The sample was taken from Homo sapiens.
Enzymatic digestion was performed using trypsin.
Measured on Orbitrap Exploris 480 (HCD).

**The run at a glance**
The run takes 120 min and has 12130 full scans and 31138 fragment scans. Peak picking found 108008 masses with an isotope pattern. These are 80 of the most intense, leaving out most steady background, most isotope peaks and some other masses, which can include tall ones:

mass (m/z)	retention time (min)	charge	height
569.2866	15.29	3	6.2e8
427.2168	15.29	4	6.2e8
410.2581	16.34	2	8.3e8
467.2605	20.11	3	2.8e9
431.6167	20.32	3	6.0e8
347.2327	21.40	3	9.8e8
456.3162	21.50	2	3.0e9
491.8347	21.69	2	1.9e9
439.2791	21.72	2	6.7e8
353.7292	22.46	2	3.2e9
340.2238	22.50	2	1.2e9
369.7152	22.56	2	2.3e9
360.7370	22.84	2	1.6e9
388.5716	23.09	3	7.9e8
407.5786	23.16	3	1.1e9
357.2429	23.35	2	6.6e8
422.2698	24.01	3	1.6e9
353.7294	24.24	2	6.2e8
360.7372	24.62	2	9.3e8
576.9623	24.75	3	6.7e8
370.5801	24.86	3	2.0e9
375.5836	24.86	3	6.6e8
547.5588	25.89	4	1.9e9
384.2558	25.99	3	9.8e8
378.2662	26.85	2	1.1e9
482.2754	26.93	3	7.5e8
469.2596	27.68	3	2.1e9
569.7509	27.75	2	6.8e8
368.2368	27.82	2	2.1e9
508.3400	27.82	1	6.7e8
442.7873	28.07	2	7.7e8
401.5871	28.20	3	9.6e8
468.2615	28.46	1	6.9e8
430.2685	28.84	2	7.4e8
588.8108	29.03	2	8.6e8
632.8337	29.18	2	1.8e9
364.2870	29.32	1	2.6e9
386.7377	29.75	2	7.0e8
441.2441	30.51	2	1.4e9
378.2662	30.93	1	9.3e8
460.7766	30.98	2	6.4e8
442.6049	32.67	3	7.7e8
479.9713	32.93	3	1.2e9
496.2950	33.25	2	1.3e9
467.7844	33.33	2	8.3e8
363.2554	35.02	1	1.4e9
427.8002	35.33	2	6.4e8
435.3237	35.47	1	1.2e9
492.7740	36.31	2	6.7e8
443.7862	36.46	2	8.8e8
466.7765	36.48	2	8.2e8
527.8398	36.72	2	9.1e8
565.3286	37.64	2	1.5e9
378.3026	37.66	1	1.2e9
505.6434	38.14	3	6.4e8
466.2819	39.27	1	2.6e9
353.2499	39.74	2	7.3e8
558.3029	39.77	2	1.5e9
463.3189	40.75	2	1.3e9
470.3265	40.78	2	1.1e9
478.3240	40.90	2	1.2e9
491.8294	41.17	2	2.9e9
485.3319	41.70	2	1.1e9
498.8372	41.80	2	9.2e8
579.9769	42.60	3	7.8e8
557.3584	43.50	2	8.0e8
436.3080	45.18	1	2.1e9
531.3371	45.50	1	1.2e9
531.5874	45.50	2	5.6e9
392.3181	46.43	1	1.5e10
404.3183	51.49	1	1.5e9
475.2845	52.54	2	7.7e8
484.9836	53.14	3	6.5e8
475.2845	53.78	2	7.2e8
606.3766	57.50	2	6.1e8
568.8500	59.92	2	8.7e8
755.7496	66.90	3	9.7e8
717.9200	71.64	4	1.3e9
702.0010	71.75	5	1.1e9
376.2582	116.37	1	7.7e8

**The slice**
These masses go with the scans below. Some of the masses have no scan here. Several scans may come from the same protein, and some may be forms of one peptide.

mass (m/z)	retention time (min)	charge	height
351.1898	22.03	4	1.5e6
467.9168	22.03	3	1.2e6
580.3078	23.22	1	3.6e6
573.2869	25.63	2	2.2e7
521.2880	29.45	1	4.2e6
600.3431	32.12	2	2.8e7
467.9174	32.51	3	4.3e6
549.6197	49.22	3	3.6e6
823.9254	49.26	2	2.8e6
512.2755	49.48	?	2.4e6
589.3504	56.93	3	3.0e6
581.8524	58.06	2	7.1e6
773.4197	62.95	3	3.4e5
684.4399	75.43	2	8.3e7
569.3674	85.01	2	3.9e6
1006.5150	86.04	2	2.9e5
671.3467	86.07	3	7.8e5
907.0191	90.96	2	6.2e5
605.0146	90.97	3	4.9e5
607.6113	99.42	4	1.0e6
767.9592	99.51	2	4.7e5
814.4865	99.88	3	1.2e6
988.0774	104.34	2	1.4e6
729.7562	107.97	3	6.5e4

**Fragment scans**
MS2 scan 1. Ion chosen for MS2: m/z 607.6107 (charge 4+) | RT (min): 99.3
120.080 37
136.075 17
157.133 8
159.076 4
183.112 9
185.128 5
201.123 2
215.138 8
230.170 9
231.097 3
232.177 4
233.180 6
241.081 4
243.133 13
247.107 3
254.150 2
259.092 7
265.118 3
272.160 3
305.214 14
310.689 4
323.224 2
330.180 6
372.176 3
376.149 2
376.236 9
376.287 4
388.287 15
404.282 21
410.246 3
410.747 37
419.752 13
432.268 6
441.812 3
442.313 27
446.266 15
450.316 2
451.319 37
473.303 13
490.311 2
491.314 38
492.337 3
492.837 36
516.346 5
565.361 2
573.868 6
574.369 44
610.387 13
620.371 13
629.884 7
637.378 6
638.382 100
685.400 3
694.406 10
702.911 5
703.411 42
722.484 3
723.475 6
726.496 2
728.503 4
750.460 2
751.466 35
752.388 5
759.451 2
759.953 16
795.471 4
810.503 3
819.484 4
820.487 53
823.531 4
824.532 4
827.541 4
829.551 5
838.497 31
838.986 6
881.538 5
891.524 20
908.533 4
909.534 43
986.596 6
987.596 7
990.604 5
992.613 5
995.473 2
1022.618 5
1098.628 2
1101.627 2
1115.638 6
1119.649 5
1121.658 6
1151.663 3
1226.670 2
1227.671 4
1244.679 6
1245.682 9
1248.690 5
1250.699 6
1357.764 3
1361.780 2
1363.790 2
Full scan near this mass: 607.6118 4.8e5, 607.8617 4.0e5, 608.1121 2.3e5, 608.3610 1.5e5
Peptide call: [TMTpro]-VSFLSALEEYTK[TMTpro]K[TMTpro]
Probability: 0.99
Annotation:
ion	m/z
F immonium	120.080
Y immonium	136.075
int AL-CO	157.133
int SA	159.076
int LS-H2O	183.112
int AL	185.128
int LS	201.123
int LE-CO	215.138
int EE-CO	231.097
int EE-H2O	241.081
int LE	243.133
int YT-H2O	247.107
int LSA-H2O	254.150
int EE	259.092
int YT	265.118
int LSA	272.160
intact tag	305.214
int LEE	372.176
a1	376.287
b1	404.282
y2(2+)	442.313
y1	451.319
b2-H2O	473.303
b2	491.314
y3(2+)	492.837
y4-H2O(2+)	565.361
y4(2+)	574.369
a3	610.387
b3-H2O	620.371
y5-H2O(2+)	629.884
b3	638.382
y6-H2O(2+)	694.406
y6(2+)	703.411
a4	723.475
b4	751.466
y7(2+)	759.953
y8(2+)	795.471
a5	810.503
b5-H2O	820.487
b5	838.497
y9(2+)	838.986
a6	881.538
b6-H2O	891.524
b6	909.534
b7	1022.618
b8	1151.663

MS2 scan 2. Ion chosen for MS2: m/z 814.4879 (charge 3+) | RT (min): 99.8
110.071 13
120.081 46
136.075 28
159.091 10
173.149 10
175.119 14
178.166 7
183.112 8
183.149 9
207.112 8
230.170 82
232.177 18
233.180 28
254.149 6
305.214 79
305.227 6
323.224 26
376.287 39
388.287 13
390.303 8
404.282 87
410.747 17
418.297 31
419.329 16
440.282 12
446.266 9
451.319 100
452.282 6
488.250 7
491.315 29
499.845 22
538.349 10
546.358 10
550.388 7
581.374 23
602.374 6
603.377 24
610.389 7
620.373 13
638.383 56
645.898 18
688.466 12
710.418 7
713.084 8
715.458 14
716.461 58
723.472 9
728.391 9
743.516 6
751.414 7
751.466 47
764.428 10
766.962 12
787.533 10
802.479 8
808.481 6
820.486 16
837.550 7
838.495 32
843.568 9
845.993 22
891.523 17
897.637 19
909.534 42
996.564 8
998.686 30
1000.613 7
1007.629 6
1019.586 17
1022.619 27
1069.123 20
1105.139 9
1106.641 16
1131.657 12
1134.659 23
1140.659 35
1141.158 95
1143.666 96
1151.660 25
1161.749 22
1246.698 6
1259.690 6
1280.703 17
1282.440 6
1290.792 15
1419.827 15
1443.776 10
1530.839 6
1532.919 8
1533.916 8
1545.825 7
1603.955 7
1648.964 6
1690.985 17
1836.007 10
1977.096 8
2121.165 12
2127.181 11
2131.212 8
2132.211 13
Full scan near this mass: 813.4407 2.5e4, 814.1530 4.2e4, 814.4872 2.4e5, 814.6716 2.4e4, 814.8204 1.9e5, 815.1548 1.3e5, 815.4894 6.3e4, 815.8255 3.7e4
Peptide call: no peptide assigned

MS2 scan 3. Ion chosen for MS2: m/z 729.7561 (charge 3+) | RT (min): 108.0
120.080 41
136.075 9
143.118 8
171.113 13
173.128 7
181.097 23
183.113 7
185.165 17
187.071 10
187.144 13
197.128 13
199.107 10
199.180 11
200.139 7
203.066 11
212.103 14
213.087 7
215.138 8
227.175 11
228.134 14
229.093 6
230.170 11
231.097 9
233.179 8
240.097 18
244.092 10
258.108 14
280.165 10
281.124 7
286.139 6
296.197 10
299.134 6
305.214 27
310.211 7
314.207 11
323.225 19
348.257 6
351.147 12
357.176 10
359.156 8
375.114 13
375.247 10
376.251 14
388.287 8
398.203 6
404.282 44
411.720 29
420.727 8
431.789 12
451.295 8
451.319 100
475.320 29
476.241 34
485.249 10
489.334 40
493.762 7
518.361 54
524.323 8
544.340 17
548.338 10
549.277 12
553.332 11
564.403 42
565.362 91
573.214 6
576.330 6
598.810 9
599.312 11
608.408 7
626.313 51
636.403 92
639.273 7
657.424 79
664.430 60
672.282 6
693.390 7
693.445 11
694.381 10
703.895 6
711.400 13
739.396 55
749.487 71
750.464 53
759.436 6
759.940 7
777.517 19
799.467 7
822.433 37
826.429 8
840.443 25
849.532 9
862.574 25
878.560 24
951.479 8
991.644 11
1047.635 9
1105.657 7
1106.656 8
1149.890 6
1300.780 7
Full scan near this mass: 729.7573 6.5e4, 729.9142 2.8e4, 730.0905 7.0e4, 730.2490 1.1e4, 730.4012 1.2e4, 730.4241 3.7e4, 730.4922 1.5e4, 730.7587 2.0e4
Peptide call: [TMTpro]-VAC[Trioxidation]ITEQVLTLVNK[TMTpro]
Probability: 0.90
Annotation:
ion	m/z
int VLT-H2O	296.197
intact tag	305.214
int VLT	314.207
int EQV	357.176
int TEQ	359.156
b1	404.282
y1	451.319
b2	475.320
y2-NH3	548.338
y2	565.362
b3	626.313
y3	664.430
a4	711.400
b4	739.396
y4	777.517
b5-H2O	822.433
b5	840.443
y5	878.560
b6-H2O	951.479
y6	991.644

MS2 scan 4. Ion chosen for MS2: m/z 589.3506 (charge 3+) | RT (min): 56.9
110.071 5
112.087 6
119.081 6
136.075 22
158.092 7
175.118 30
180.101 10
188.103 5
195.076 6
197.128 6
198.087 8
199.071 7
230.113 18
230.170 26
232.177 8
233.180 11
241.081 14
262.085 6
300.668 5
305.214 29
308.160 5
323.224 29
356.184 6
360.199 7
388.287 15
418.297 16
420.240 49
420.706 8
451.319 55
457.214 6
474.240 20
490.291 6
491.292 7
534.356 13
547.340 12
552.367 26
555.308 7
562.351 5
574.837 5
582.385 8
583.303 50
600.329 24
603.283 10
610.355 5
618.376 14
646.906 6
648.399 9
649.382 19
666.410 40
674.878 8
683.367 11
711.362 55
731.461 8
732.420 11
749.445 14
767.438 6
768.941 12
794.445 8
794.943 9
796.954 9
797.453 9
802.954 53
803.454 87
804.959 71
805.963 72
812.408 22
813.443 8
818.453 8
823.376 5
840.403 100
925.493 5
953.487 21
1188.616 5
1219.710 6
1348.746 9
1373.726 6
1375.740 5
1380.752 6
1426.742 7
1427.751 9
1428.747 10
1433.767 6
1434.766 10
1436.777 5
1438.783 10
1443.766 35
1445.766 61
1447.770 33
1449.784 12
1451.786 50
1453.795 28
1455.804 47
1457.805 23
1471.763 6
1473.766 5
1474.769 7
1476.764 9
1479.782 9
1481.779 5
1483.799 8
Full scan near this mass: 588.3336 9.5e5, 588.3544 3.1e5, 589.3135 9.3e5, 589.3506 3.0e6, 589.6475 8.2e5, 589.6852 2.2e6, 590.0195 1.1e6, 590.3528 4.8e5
Peptide call: [TMTpro]-LEALK[TMTpro]ENGGAR
Probability: 0.90
Annotation:
ion	m/z
R-NH3 immonium	112.087
y1-NH3	158.092
y1	175.118
intact tag	305.214
y4	360.199
b1	418.297
y5-NH3	457.214
y5	474.240
b2	547.340
y8(2+)	574.837
b5(2+)	582.385
y6	603.283
y9(2+)	610.355
b3	618.376
b6(2+)	646.906
y10(2+)	674.878
b4	731.461
y9	1219.710
y10	1348.746

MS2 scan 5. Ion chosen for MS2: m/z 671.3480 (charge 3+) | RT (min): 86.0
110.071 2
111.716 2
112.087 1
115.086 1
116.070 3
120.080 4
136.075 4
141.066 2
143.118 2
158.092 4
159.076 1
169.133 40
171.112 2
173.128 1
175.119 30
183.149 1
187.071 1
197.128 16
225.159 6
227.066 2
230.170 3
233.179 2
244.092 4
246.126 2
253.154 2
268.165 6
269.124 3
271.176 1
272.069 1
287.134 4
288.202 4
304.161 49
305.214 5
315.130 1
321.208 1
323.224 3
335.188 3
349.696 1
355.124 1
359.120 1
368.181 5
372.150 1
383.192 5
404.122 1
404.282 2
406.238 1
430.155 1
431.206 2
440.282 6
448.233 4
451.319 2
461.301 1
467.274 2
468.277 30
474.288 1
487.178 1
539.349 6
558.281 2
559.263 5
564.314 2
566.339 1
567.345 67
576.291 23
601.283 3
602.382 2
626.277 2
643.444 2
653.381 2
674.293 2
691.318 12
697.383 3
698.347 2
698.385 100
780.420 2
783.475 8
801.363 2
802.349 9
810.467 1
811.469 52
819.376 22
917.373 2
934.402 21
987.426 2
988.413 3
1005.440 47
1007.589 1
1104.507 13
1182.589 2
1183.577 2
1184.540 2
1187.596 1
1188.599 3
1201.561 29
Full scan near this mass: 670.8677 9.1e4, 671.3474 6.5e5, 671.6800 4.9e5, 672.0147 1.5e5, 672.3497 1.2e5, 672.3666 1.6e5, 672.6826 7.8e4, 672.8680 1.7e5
Peptide call: [TMTpro]-YVMLPVADQDQC[Carbamidomethyl]IR
Probability: 0.99
Annotation:
ion	m/z
R-NH3 immonium	112.087
Y immonium	136.075
int VA-CO	143.118
y1-NH3	158.092
int AD-CO	159.076
int PV-CO	169.133
int VA	171.112
y1	175.119
int AD	187.071
int PV	197.128
int DQ	244.092
int PVA	268.165
y2-NH3	271.176
y2	288.202
intact tag	305.214
int ADQ	315.130
int DQD	359.120
int QDQ	372.150
int PVAD	383.192
int DQC[Carbamidomethyl]	404.122
int ADQD	430.155
y3-NH3	431.206
a1	440.282
y3	448.233
b1	468.277
int DQDQ	487.178
a2	539.349
y4-H2O	558.281
y4-NH3	559.263
b2	567.345
y4	576.291
y10(2+)	601.283
int PVADQD	626.277
y5-NH3	674.293
y5	691.318
b3	698.385
a4	783.475
y6-H2O	801.363
y6-NH3	802.349
b4	811.469
y6	819.376
y7-NH3	917.373
y7	934.402
y8-H2O	987.426
y8-NH3	988.413
y8	1005.440
b6	1007.589
y9	1104.507
y10-NH3	1184.540
y10	1201.561

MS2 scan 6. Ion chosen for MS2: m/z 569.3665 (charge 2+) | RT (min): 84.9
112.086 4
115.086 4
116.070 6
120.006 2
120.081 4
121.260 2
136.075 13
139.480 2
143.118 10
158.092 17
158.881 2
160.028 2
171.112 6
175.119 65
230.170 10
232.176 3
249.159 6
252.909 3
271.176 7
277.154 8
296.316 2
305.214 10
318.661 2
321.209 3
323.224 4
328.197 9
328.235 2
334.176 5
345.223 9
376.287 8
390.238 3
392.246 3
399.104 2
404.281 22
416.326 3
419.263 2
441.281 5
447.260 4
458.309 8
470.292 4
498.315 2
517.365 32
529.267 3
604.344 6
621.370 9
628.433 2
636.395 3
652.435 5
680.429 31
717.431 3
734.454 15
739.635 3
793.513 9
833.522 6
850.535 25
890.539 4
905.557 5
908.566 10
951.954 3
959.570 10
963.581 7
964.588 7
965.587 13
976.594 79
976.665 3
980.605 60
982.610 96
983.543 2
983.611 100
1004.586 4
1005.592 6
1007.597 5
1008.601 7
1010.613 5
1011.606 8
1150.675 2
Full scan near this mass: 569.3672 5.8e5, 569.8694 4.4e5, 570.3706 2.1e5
Peptide call: [TMTpro]-VIYLGLR
Probability: 0.99
Annotation:
ion	m/z
R-NH3 immonium	112.086
Y immonium	136.075
y1-NH3	158.092
y1	175.119
y2-NH3	271.176
intact tag	305.214
y3-NH3	328.197
int YLG	334.176
y3	345.223
a1	376.287
int IYL	390.238
b1	404.281
y4-NH3	441.281
int IYLG	447.260
y4	458.309
b2	517.365
y5-NH3	604.344
y5	621.370
a3	652.435
b3	680.429
y6-NH3	717.431
y6	734.454
b4	793.513
b5	850.535

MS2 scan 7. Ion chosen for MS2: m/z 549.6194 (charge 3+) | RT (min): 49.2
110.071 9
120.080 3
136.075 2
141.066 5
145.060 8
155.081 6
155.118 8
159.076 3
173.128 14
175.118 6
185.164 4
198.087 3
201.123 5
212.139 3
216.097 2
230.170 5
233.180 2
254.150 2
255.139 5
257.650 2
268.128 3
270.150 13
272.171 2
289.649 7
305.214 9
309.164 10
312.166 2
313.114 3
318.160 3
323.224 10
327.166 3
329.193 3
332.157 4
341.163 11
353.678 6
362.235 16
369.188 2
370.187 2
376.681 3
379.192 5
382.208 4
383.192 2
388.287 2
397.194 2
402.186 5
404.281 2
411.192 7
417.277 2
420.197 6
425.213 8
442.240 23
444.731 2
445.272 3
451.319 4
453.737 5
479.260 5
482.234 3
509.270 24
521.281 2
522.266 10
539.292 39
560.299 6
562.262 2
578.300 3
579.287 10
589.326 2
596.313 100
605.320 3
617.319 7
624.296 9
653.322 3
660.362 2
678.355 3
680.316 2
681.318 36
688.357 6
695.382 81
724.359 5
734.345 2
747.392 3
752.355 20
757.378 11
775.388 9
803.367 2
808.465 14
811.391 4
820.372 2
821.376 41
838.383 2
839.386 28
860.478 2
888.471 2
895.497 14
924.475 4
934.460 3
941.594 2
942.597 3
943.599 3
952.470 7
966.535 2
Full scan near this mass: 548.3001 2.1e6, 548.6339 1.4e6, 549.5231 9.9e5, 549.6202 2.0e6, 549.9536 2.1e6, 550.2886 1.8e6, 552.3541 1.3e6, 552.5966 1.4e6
Peptide call: [TMTpro]-GM[Oxidation]DGASIVGPP[Oxidation]GPR
Probability: 0.90
Annotation:
ion	m/z
int AS-H2O	141.066
int GP	155.081
int AS	159.076
int SI-CO	173.128
y1	175.118
int GAS-H2O	198.087
int SI	201.123
int GAS	216.097
int VGP	254.150
int GPP[Oxidation]	268.128
y5(2+)	270.150
y2	272.171
intact tag	305.214
y3-NH3	312.166
y3	329.193
b1	362.235
y4-NH3	425.213
y4	442.240
b2-CH4SO	445.272
b2	509.270
y5-NH3	522.266
y5	539.292
b3-CH4SO	560.299
y6-NH3	579.287
y6	596.313
b4-CH4SO	617.319
b3	624.296
a4	653.322
y7-NH3	678.355
b4	681.318
b5-CH4SO	688.357
y7	695.382
a5	724.359
b5-H2O	734.345
b5	752.355
b6-CH4SO	775.388
y8	808.465
a6	811.391
b6-H2O	821.376
b6	839.386
b7-CH4SO	888.471
y9	895.497
a7	924.475
b7-H2O	934.460
b7	952.470
y10	966.535

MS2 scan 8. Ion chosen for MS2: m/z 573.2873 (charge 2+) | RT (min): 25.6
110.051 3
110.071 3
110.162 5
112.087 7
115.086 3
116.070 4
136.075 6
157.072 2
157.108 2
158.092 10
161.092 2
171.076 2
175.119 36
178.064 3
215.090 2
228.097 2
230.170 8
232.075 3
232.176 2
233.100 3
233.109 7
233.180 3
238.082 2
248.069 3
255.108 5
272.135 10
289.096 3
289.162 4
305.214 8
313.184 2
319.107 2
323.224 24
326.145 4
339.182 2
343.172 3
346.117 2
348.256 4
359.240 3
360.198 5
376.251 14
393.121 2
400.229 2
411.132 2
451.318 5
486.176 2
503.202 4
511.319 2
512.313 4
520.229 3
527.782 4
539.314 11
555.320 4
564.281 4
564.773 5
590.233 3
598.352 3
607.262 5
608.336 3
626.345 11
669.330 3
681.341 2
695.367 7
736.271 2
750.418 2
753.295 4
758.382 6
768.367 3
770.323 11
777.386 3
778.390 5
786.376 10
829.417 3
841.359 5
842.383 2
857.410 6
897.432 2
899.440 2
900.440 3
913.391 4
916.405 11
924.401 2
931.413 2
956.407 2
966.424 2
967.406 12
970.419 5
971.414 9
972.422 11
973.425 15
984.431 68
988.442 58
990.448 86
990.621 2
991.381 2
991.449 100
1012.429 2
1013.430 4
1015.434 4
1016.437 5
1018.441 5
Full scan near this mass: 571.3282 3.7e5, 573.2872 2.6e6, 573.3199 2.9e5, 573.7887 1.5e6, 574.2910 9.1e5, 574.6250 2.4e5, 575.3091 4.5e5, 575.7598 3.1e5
Peptide call: [TMTpro]-AYSC[Carbamidomethyl]ANR
Probability: 0.99
Annotation:
ion	m/z
R-NH3 immonium	112.087
Y immonium	136.075
y1-H2O	157.108
y1-NH3	158.092
y1	175.119
y2-NH3	272.135
y2	289.162
intact tag	305.214
int SC[Carbamidomethyl]A	319.107
y3-NH3	343.172
int C[Carbamidomethyl]AN	346.117
a1	348.256
y3	360.198
b1	376.251
int YSC[Carbamidomethyl]-H2O	393.121
int YSC[Carbamidomethyl]	411.132
y4-NH3	503.202
a2	511.319
y4	520.229
b2	539.314
p-H2O(2+)	564.281
p-NH3(2+)	564.773
y5-NH3	590.233
a3	598.352
y5	607.262
b3-H2O	608.336
b3	626.345
y6-NH3	753.295
a4	758.382
b4-H2O	768.367
y6	770.323
b4	786.376
a5	829.417
b5	857.410

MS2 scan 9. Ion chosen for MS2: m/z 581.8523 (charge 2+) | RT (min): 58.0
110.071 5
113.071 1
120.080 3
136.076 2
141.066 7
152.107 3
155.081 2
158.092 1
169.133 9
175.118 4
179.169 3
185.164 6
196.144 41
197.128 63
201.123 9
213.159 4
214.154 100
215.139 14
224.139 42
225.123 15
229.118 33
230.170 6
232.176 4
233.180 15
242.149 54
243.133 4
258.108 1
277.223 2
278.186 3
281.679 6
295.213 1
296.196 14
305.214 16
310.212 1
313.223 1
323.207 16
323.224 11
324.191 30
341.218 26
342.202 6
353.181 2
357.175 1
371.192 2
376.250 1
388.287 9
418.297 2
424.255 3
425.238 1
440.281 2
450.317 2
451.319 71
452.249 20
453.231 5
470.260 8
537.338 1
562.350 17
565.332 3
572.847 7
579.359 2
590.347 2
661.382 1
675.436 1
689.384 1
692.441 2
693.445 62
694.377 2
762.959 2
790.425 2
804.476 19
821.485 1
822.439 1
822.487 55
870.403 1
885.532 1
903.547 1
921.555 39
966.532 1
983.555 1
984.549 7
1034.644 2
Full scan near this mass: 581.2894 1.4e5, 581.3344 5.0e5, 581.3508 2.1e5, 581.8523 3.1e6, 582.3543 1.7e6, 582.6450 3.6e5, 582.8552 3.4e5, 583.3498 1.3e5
Peptide call: QLVEIEK[TMTpro]
Probability: 0.98
Annotation:
ion	m/z
int LV-CO	185.164
int VE-CO	201.123
int LV	213.159
a2	214.154
int EI-CO	215.139
b2-H2O	224.139
b2-NH3	225.123
int VE	229.118
b2	242.149
int EI	243.133
intact tag	305.214
a3	313.223
b3-H2O	323.207
b3-NH3	324.191
b3	341.218
int LVE	342.202
y1	451.319
b4-H2O	452.249
b4-NH3	453.231
b4	470.260
y2-H2O	562.350
b5-H2O	565.332
p-H2O(2+)	572.847
y3-H2O	675.436
y3	693.445
b6-H2O	694.377
y4-H2O	804.476
y4	822.487
y5-H2O	903.547
y5	921.555
y6	1034.644

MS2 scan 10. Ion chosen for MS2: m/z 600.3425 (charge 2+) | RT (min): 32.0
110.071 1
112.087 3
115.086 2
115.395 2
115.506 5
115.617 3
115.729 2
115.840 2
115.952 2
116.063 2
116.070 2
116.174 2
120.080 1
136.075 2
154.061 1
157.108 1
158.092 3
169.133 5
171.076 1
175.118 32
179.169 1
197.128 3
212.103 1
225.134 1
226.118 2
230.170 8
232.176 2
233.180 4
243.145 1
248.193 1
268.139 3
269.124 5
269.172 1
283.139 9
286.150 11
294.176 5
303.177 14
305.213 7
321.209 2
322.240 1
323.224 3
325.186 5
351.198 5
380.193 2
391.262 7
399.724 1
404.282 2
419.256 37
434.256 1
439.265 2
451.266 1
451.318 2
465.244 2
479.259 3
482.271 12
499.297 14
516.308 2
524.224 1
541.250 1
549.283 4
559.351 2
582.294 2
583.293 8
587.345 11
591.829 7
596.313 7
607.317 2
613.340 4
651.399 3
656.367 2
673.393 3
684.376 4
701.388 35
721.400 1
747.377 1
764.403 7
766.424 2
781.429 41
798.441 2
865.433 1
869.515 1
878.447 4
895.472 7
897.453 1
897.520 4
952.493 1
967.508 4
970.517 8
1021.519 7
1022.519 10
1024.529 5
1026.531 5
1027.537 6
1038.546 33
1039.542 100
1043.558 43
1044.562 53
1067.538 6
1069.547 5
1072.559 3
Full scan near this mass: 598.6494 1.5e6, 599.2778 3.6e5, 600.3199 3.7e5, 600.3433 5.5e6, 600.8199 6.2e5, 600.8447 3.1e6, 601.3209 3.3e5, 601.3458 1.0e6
Peptide call: [TMTpro]-NPANPVQR
Probability: 0.99
Annotation:
ion	m/z
R-NH3 immonium	112.087
y1-H2O	157.108
y1-NH3	158.092
y1	175.118
int PAN	283.139
y2-NH3	286.150
y2	303.177
intact tag	305.213
int PVQ	325.186
int PANP	380.193
a1	391.262
b1	419.256
int PANPV	479.259
y4-NH3	482.271
y4	499.297
b2	516.308
a3	559.351
b3	587.345
p-NH3(2+)	591.829
y5-NH3	596.313
int PANPVQ	607.317
y5	613.340
a4	673.393
y6	684.376
b4	701.388
y7-NH3	764.403
y7	781.429
b5	798.441

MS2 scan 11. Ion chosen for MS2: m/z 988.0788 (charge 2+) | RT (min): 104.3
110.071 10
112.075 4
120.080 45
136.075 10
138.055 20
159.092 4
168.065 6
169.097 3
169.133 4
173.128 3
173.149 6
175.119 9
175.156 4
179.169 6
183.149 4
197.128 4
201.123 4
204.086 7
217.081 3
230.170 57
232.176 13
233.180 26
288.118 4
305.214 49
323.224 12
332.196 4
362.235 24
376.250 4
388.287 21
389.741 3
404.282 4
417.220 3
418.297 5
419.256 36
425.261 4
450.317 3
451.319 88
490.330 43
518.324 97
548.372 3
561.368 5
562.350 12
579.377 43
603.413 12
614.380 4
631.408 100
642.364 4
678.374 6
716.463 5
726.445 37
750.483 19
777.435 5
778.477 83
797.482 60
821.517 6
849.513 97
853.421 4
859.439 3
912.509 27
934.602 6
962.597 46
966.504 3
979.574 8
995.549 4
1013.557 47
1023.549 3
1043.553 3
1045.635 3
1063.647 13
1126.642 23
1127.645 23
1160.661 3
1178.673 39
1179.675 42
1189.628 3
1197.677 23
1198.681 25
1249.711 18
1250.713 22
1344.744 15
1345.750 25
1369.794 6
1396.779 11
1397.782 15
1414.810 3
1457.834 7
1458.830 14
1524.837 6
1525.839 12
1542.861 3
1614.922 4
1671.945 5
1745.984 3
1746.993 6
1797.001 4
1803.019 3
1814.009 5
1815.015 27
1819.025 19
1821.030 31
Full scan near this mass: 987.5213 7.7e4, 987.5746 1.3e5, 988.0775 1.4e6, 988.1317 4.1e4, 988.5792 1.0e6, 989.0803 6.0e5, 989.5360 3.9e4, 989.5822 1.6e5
Peptide call: [TMTpro]-GGVLFAITDAFQK[TMTpro]
Probability: 0.99
Annotation:
ion	m/z
F immonium	120.080
int TD	217.081
int TDA	288.118
intact tag	305.214
int LFA	332.196
b1	362.235
b2	419.256
y1	451.319
a3	490.330
b3	518.324
y2-H2O	561.368
y2-NH3	562.350
y2	579.377
a4	603.413
b4	631.408
y3	726.445
a5	750.483
b5	778.477
y4	797.482
a6	821.517
b6	849.513
y5	912.509
a7	934.602
b7	962.597
y6-H2O	995.549
y6	1013.557
b8-H2O	1045.635
b8	1063.647
y7	1126.642
y7 13C	1127.645
b9-H2O	1160.661
b9	1178.673
y8-H2O	1179.675
y8	1197.677
y8 13C	1198.681
b10	1249.711
b10 13C	1250.713
y9	1344.744
b11	1396.779
b11 13C	1397.782
y10	1457.834
b12	1524.837

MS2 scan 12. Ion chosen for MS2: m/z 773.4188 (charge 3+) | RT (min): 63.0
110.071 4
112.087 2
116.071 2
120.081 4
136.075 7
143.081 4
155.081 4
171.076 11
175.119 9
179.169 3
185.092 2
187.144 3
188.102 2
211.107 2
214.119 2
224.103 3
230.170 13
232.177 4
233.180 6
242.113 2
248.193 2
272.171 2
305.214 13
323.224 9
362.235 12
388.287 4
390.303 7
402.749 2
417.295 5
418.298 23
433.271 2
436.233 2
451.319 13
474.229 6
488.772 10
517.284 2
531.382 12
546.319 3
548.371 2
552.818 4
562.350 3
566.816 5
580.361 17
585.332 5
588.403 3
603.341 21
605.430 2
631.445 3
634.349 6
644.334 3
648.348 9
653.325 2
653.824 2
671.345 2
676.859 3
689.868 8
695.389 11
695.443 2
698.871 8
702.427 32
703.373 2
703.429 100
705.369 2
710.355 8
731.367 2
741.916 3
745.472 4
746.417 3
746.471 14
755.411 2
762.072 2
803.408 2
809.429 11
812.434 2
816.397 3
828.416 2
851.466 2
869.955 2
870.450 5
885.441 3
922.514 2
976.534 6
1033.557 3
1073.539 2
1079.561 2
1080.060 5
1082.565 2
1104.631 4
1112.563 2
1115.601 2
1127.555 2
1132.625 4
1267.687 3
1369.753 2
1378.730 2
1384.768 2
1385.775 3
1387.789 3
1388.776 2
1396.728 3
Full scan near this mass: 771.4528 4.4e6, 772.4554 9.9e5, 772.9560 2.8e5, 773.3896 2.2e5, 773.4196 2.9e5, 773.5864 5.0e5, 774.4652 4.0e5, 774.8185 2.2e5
Peptide call: [TMTpro]-LRTEGDGVYTLNN[Deamidated]EK[TMTpro]
Probability: 0.99
Annotation:
ion	m/z
R-NH3 immonium	112.087
Y immonium	136.075
intact tag	305.214
a1	390.303
b4(2+)	402.749
b1	418.298
y1	451.319
b6(2+)	488.772
b7(2+)	517.284
y2-H2O	562.350
b8(2+)	566.816
y2	580.361
y8-H2O(2+)	634.349
b9(2+)	648.348
b10-H2O(2+)	689.868
y3	695.389
b10(2+)	698.871
b11(2+)	755.411
y4	809.429
b12(2+)	812.434
b13(2+)	869.955
y5	922.514
b6	976.534
b7	1033.557
a8	1104.631
b8-NH3	1115.601
b8	1132.625
y8-H2O	1267.687
b10-H2O	1378.730
b10	1396.728

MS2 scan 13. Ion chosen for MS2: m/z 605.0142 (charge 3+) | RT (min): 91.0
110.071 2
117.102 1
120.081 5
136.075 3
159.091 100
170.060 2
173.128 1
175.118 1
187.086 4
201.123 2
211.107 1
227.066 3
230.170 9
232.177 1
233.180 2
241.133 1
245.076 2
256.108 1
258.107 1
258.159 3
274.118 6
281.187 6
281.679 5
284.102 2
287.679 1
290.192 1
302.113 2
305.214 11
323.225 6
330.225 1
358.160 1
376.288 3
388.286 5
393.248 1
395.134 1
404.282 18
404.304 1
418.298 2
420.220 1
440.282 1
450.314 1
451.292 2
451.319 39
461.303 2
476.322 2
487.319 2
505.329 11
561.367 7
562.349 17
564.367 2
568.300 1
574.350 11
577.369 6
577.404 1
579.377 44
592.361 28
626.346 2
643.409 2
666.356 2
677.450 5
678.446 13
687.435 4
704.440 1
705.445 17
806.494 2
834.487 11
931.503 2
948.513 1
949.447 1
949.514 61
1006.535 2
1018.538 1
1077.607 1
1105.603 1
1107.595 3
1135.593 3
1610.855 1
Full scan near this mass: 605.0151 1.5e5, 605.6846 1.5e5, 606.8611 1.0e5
Peptide call: [TMTpro]-VTSIQ[Deamidated]DWVQK[TMTpro]
Probability: 0.99
Annotation:
ion	m/z
W immonium	159.091
int SI-CO	173.128
int SI	201.123
int Q[Deamidated]D	245.076
int DW-CO	274.118
y2-NH3(2+)	281.679
y2(2+)	290.192
int DW	302.113
intact tag	305.214
int IQ[Deamidated]D	358.160
a1	376.288
b1	404.282
y1	451.319
b2-H2O	487.319
b2	505.329
y2-H2O	561.367
y2-NH3	562.349
a3	564.367
b3-H2O	574.350
y2	579.377
b3	592.361
a4	677.450
y3	678.446
b4-H2O	687.435
b4	705.445
a5	806.494
b5	834.487
b6-H2O	931.503
b6	949.514
a7	1107.595
b7	1135.593

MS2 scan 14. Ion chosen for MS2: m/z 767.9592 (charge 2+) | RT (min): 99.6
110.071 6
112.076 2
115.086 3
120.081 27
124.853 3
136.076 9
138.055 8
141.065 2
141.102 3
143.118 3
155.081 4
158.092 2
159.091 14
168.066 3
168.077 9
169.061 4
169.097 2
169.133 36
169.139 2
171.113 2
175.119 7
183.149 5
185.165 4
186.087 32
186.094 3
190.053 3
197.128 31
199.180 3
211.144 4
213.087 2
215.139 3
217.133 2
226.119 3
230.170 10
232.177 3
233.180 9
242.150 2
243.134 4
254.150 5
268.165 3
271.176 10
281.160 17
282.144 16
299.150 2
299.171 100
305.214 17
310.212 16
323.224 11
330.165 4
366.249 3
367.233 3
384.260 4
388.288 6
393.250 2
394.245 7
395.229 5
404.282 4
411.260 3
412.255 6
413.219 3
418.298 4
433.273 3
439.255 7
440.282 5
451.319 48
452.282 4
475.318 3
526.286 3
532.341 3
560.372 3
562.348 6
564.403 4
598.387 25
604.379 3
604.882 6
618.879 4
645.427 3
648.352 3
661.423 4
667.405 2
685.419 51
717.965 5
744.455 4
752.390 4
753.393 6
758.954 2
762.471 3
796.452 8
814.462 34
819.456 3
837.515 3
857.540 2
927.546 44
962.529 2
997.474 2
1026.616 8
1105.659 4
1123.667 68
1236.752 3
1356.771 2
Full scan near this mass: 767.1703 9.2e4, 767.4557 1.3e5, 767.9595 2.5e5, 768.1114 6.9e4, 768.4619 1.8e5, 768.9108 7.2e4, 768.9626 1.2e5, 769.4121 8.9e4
Peptide call: QGLLPVLESFK[TMTpro]
Probability: 0.99
Annotation:
ion	m/z
F immonium	120.081
int GL-CO	143.118
a2	158.092
b2-H2O	168.077
b2-NH3	169.061
int PV-CO	169.133
int GL	171.113
int LP-CO	183.149
b2	186.087
int PV	197.128
int LP	211.144
int LE-CO	215.139
int LE	243.134
a3	271.176
b3-H2O	281.160
b3-NH3	282.144
b3	299.171
intact tag	305.214
int LPV	310.212
int LES	330.165
a4	384.260
b4-H2O	394.245
b4-NH3	395.229
b4	412.255
int PVLE	439.255
y1	451.319
int PVLES	526.286
y2	598.387
y8(2+)	618.879
y3-H2O	667.405
y3	685.419
p-H2O(2+)	758.954
y4-H2O	796.452
y4	814.462
y5	927.546
y6	1026.616
y7-H2O	1105.659
y7	1123.667
y8	1236.752

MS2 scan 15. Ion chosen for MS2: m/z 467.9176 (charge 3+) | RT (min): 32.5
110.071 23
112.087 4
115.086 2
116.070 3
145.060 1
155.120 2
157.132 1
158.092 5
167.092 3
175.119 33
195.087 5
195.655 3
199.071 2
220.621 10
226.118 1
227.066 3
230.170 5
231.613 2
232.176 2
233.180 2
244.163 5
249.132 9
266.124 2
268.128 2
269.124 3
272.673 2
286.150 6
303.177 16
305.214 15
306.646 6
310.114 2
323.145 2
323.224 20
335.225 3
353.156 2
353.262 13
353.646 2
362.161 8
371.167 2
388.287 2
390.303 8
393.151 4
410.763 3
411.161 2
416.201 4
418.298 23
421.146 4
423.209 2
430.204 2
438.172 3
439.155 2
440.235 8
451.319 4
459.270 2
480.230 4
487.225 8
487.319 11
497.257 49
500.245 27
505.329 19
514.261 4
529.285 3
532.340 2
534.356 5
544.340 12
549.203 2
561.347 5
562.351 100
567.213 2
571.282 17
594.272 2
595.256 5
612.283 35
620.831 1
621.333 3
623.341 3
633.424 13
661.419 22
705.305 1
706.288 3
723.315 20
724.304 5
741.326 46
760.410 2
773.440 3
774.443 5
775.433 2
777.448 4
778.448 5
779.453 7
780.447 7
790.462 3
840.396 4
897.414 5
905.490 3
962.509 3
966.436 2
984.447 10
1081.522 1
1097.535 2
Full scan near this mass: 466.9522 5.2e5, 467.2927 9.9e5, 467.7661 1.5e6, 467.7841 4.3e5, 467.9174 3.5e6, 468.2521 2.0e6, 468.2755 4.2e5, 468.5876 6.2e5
Peptide call: [TMTpro]-LSGVEDGHQR
Probability: 0.99
Annotation:
ion	m/z
H immonium	110.071
R-NH3 immonium	112.087
int SG	145.060
y1-NH3	158.092
int GH-CO	167.092
y1	175.119
int GH	195.087
y3(2+)	220.621
y4(2+)	249.132
int HQ	266.124
y2-NH3	286.150
y2	303.177
intact tag	305.214
y5(2+)	306.646
int DGH	310.114
int GHQ	323.145
y6-H2O(2+)	362.161
y6(2+)	371.167
a1	390.303
b1	418.298
y3-NH3	423.209
int DGHQ	438.172
int EDGH	439.155
y3	440.235
y4-NH3	480.230
b2-H2O	487.319
y4	497.257
b2	505.329
a3	534.356
b3-H2O	544.340
b3	562.351
y5-H2O	594.272
y5-NH3	595.256
y5	612.283
a4	633.424
b4	661.419
y6-H2O	723.315
y6-NH3	724.304
y6	741.326
b5	790.462
y7	840.396
y8	897.414
b6	905.490
b7	962.509
y9-H2O	966.436
y9	984.447

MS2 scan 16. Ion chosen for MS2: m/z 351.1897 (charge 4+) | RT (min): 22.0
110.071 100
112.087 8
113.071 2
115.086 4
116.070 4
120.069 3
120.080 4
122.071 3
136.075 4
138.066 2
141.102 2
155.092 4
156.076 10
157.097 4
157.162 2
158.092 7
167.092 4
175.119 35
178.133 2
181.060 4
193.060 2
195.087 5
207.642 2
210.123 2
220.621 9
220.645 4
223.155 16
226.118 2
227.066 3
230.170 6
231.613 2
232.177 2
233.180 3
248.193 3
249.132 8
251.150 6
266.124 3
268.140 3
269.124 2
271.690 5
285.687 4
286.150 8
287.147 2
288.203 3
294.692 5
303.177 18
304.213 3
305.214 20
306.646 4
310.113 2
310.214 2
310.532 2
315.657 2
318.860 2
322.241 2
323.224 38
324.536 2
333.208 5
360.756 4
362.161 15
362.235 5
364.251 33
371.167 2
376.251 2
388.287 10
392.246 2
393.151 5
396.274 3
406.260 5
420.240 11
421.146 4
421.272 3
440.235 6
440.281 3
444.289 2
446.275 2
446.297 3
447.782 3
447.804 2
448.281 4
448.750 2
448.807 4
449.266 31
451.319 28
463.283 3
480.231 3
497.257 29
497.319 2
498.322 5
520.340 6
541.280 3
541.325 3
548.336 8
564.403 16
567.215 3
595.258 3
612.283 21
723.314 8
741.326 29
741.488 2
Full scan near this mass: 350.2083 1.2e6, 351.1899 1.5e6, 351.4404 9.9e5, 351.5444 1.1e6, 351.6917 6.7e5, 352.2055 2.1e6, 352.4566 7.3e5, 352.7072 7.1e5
Same neutral mass as scan 15, in a different charge state, but 10 min earlier. Shared peaks include that scan's y3, y3(2+), y4, y4(2+), y5, y5(2+), y6 and y6(2+).
Peptide call: [TMTpro]-LSGVEDGHQR
Probability: 0.99
Annotation:
ion	m/z
H immonium	110.071
R-NH3 immonium	112.087
int GV	157.097
y1-NH3	158.092
int GH-CO	167.092
y1	175.119
int GH	195.087
y3(2+)	220.621
y4(2+)	249.132
int HQ	266.124
y2-NH3	286.150
y2	303.177
intact tag	305.214
y5(2+)	306.646
int DGH	310.113
y6-H2O(2+)	362.161
y6(2+)	371.167
y3	440.235
y4-NH3	480.231
y4	497.257
b8-H2O(2+)	541.280
y5-NH3	595.258
y5	612.283
y6-H2O	723.314
y6	741.326

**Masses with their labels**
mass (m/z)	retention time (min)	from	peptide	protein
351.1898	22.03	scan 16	[TMTpro]-LSGVEDGHQR	COL15A1
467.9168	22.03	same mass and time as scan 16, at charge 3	[TMTpro]-LSGVEDGHQR	COL15A1
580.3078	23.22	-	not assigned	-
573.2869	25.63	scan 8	[TMTpro]-AYSC[Carbamidomethyl]ANR	COL15A1
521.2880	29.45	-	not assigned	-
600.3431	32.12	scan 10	[TMTpro]-NPANPVQR	HP (or a close relative)
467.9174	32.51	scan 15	[TMTpro]-LSGVEDGHQR	COL15A1
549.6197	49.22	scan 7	[TMTpro]-GM[Oxidation]DGASIVGPP[Oxidation]GPR	COL15A1
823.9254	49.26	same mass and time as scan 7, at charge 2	[TMTpro]-GM[Oxidation]DGASIVGPP[Oxidation]GPR	COL15A1
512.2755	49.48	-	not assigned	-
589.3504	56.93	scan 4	[TMTpro]-LEALK[TMTpro]ENGGAR	APOA1
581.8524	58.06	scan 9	QLVEIEK[TMTpro]	HP (or a close relative)
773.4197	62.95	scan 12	[TMTpro]-LRTEGDGVYTLNN[Deamidated]EK[TMTpro]	HP
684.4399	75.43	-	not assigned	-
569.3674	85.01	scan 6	[TMTpro]-VIYLGLR	COL15A1
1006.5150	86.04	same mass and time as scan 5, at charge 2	[TMTpro]-YVMLPVADQDQC[Carbamidomethyl]IR	HP
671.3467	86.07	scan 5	[TMTpro]-YVMLPVADQDQC[Carbamidomethyl]IR	HP
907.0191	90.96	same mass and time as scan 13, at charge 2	[TMTpro]-VTSIQ[Deamidated]DWVQK[TMTpro]	HP
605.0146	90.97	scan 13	[TMTpro]-VTSIQ[Deamidated]DWVQK[TMTpro]	HP
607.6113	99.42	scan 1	[TMTpro]-VSFLSALEEYTK[TMTpro]K[TMTpro]	APOA1
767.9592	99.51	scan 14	QGLLPVLESFK[TMTpro]	APOA1
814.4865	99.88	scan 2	not assigned	-
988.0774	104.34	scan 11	[TMTpro]-GGVLFAITDAFQK[TMTpro]	COL15A1
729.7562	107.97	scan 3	[TMTpro]-VAC[Trioxidation]ITEQVLTLVNK[TMTpro]	RPN1

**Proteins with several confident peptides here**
- Scans 1, 4 and 14: 3 peptides of Apolipoprotein A-I (APOA1, P02647). These scans cover residues 202-212 and 240-263 of its 267 residues.
- Scans 5, 9, 10, 12 and 13: 5 peptides of Haptoglobin (HP, P00738). These scans cover residues 117-131, 154-161, 229-235, 298-311 and 392-401 of its 406 residues. 2 of the peptides could also come from a close relative.
- Scans 6, 7, 8, 11, 15 and 16: 5 peptides of Collagen alpha-1(XV) chain (COL15A1, P39059). These scans cover residues 104-133, 779-792 and 1366-1372 of its 1388 residues.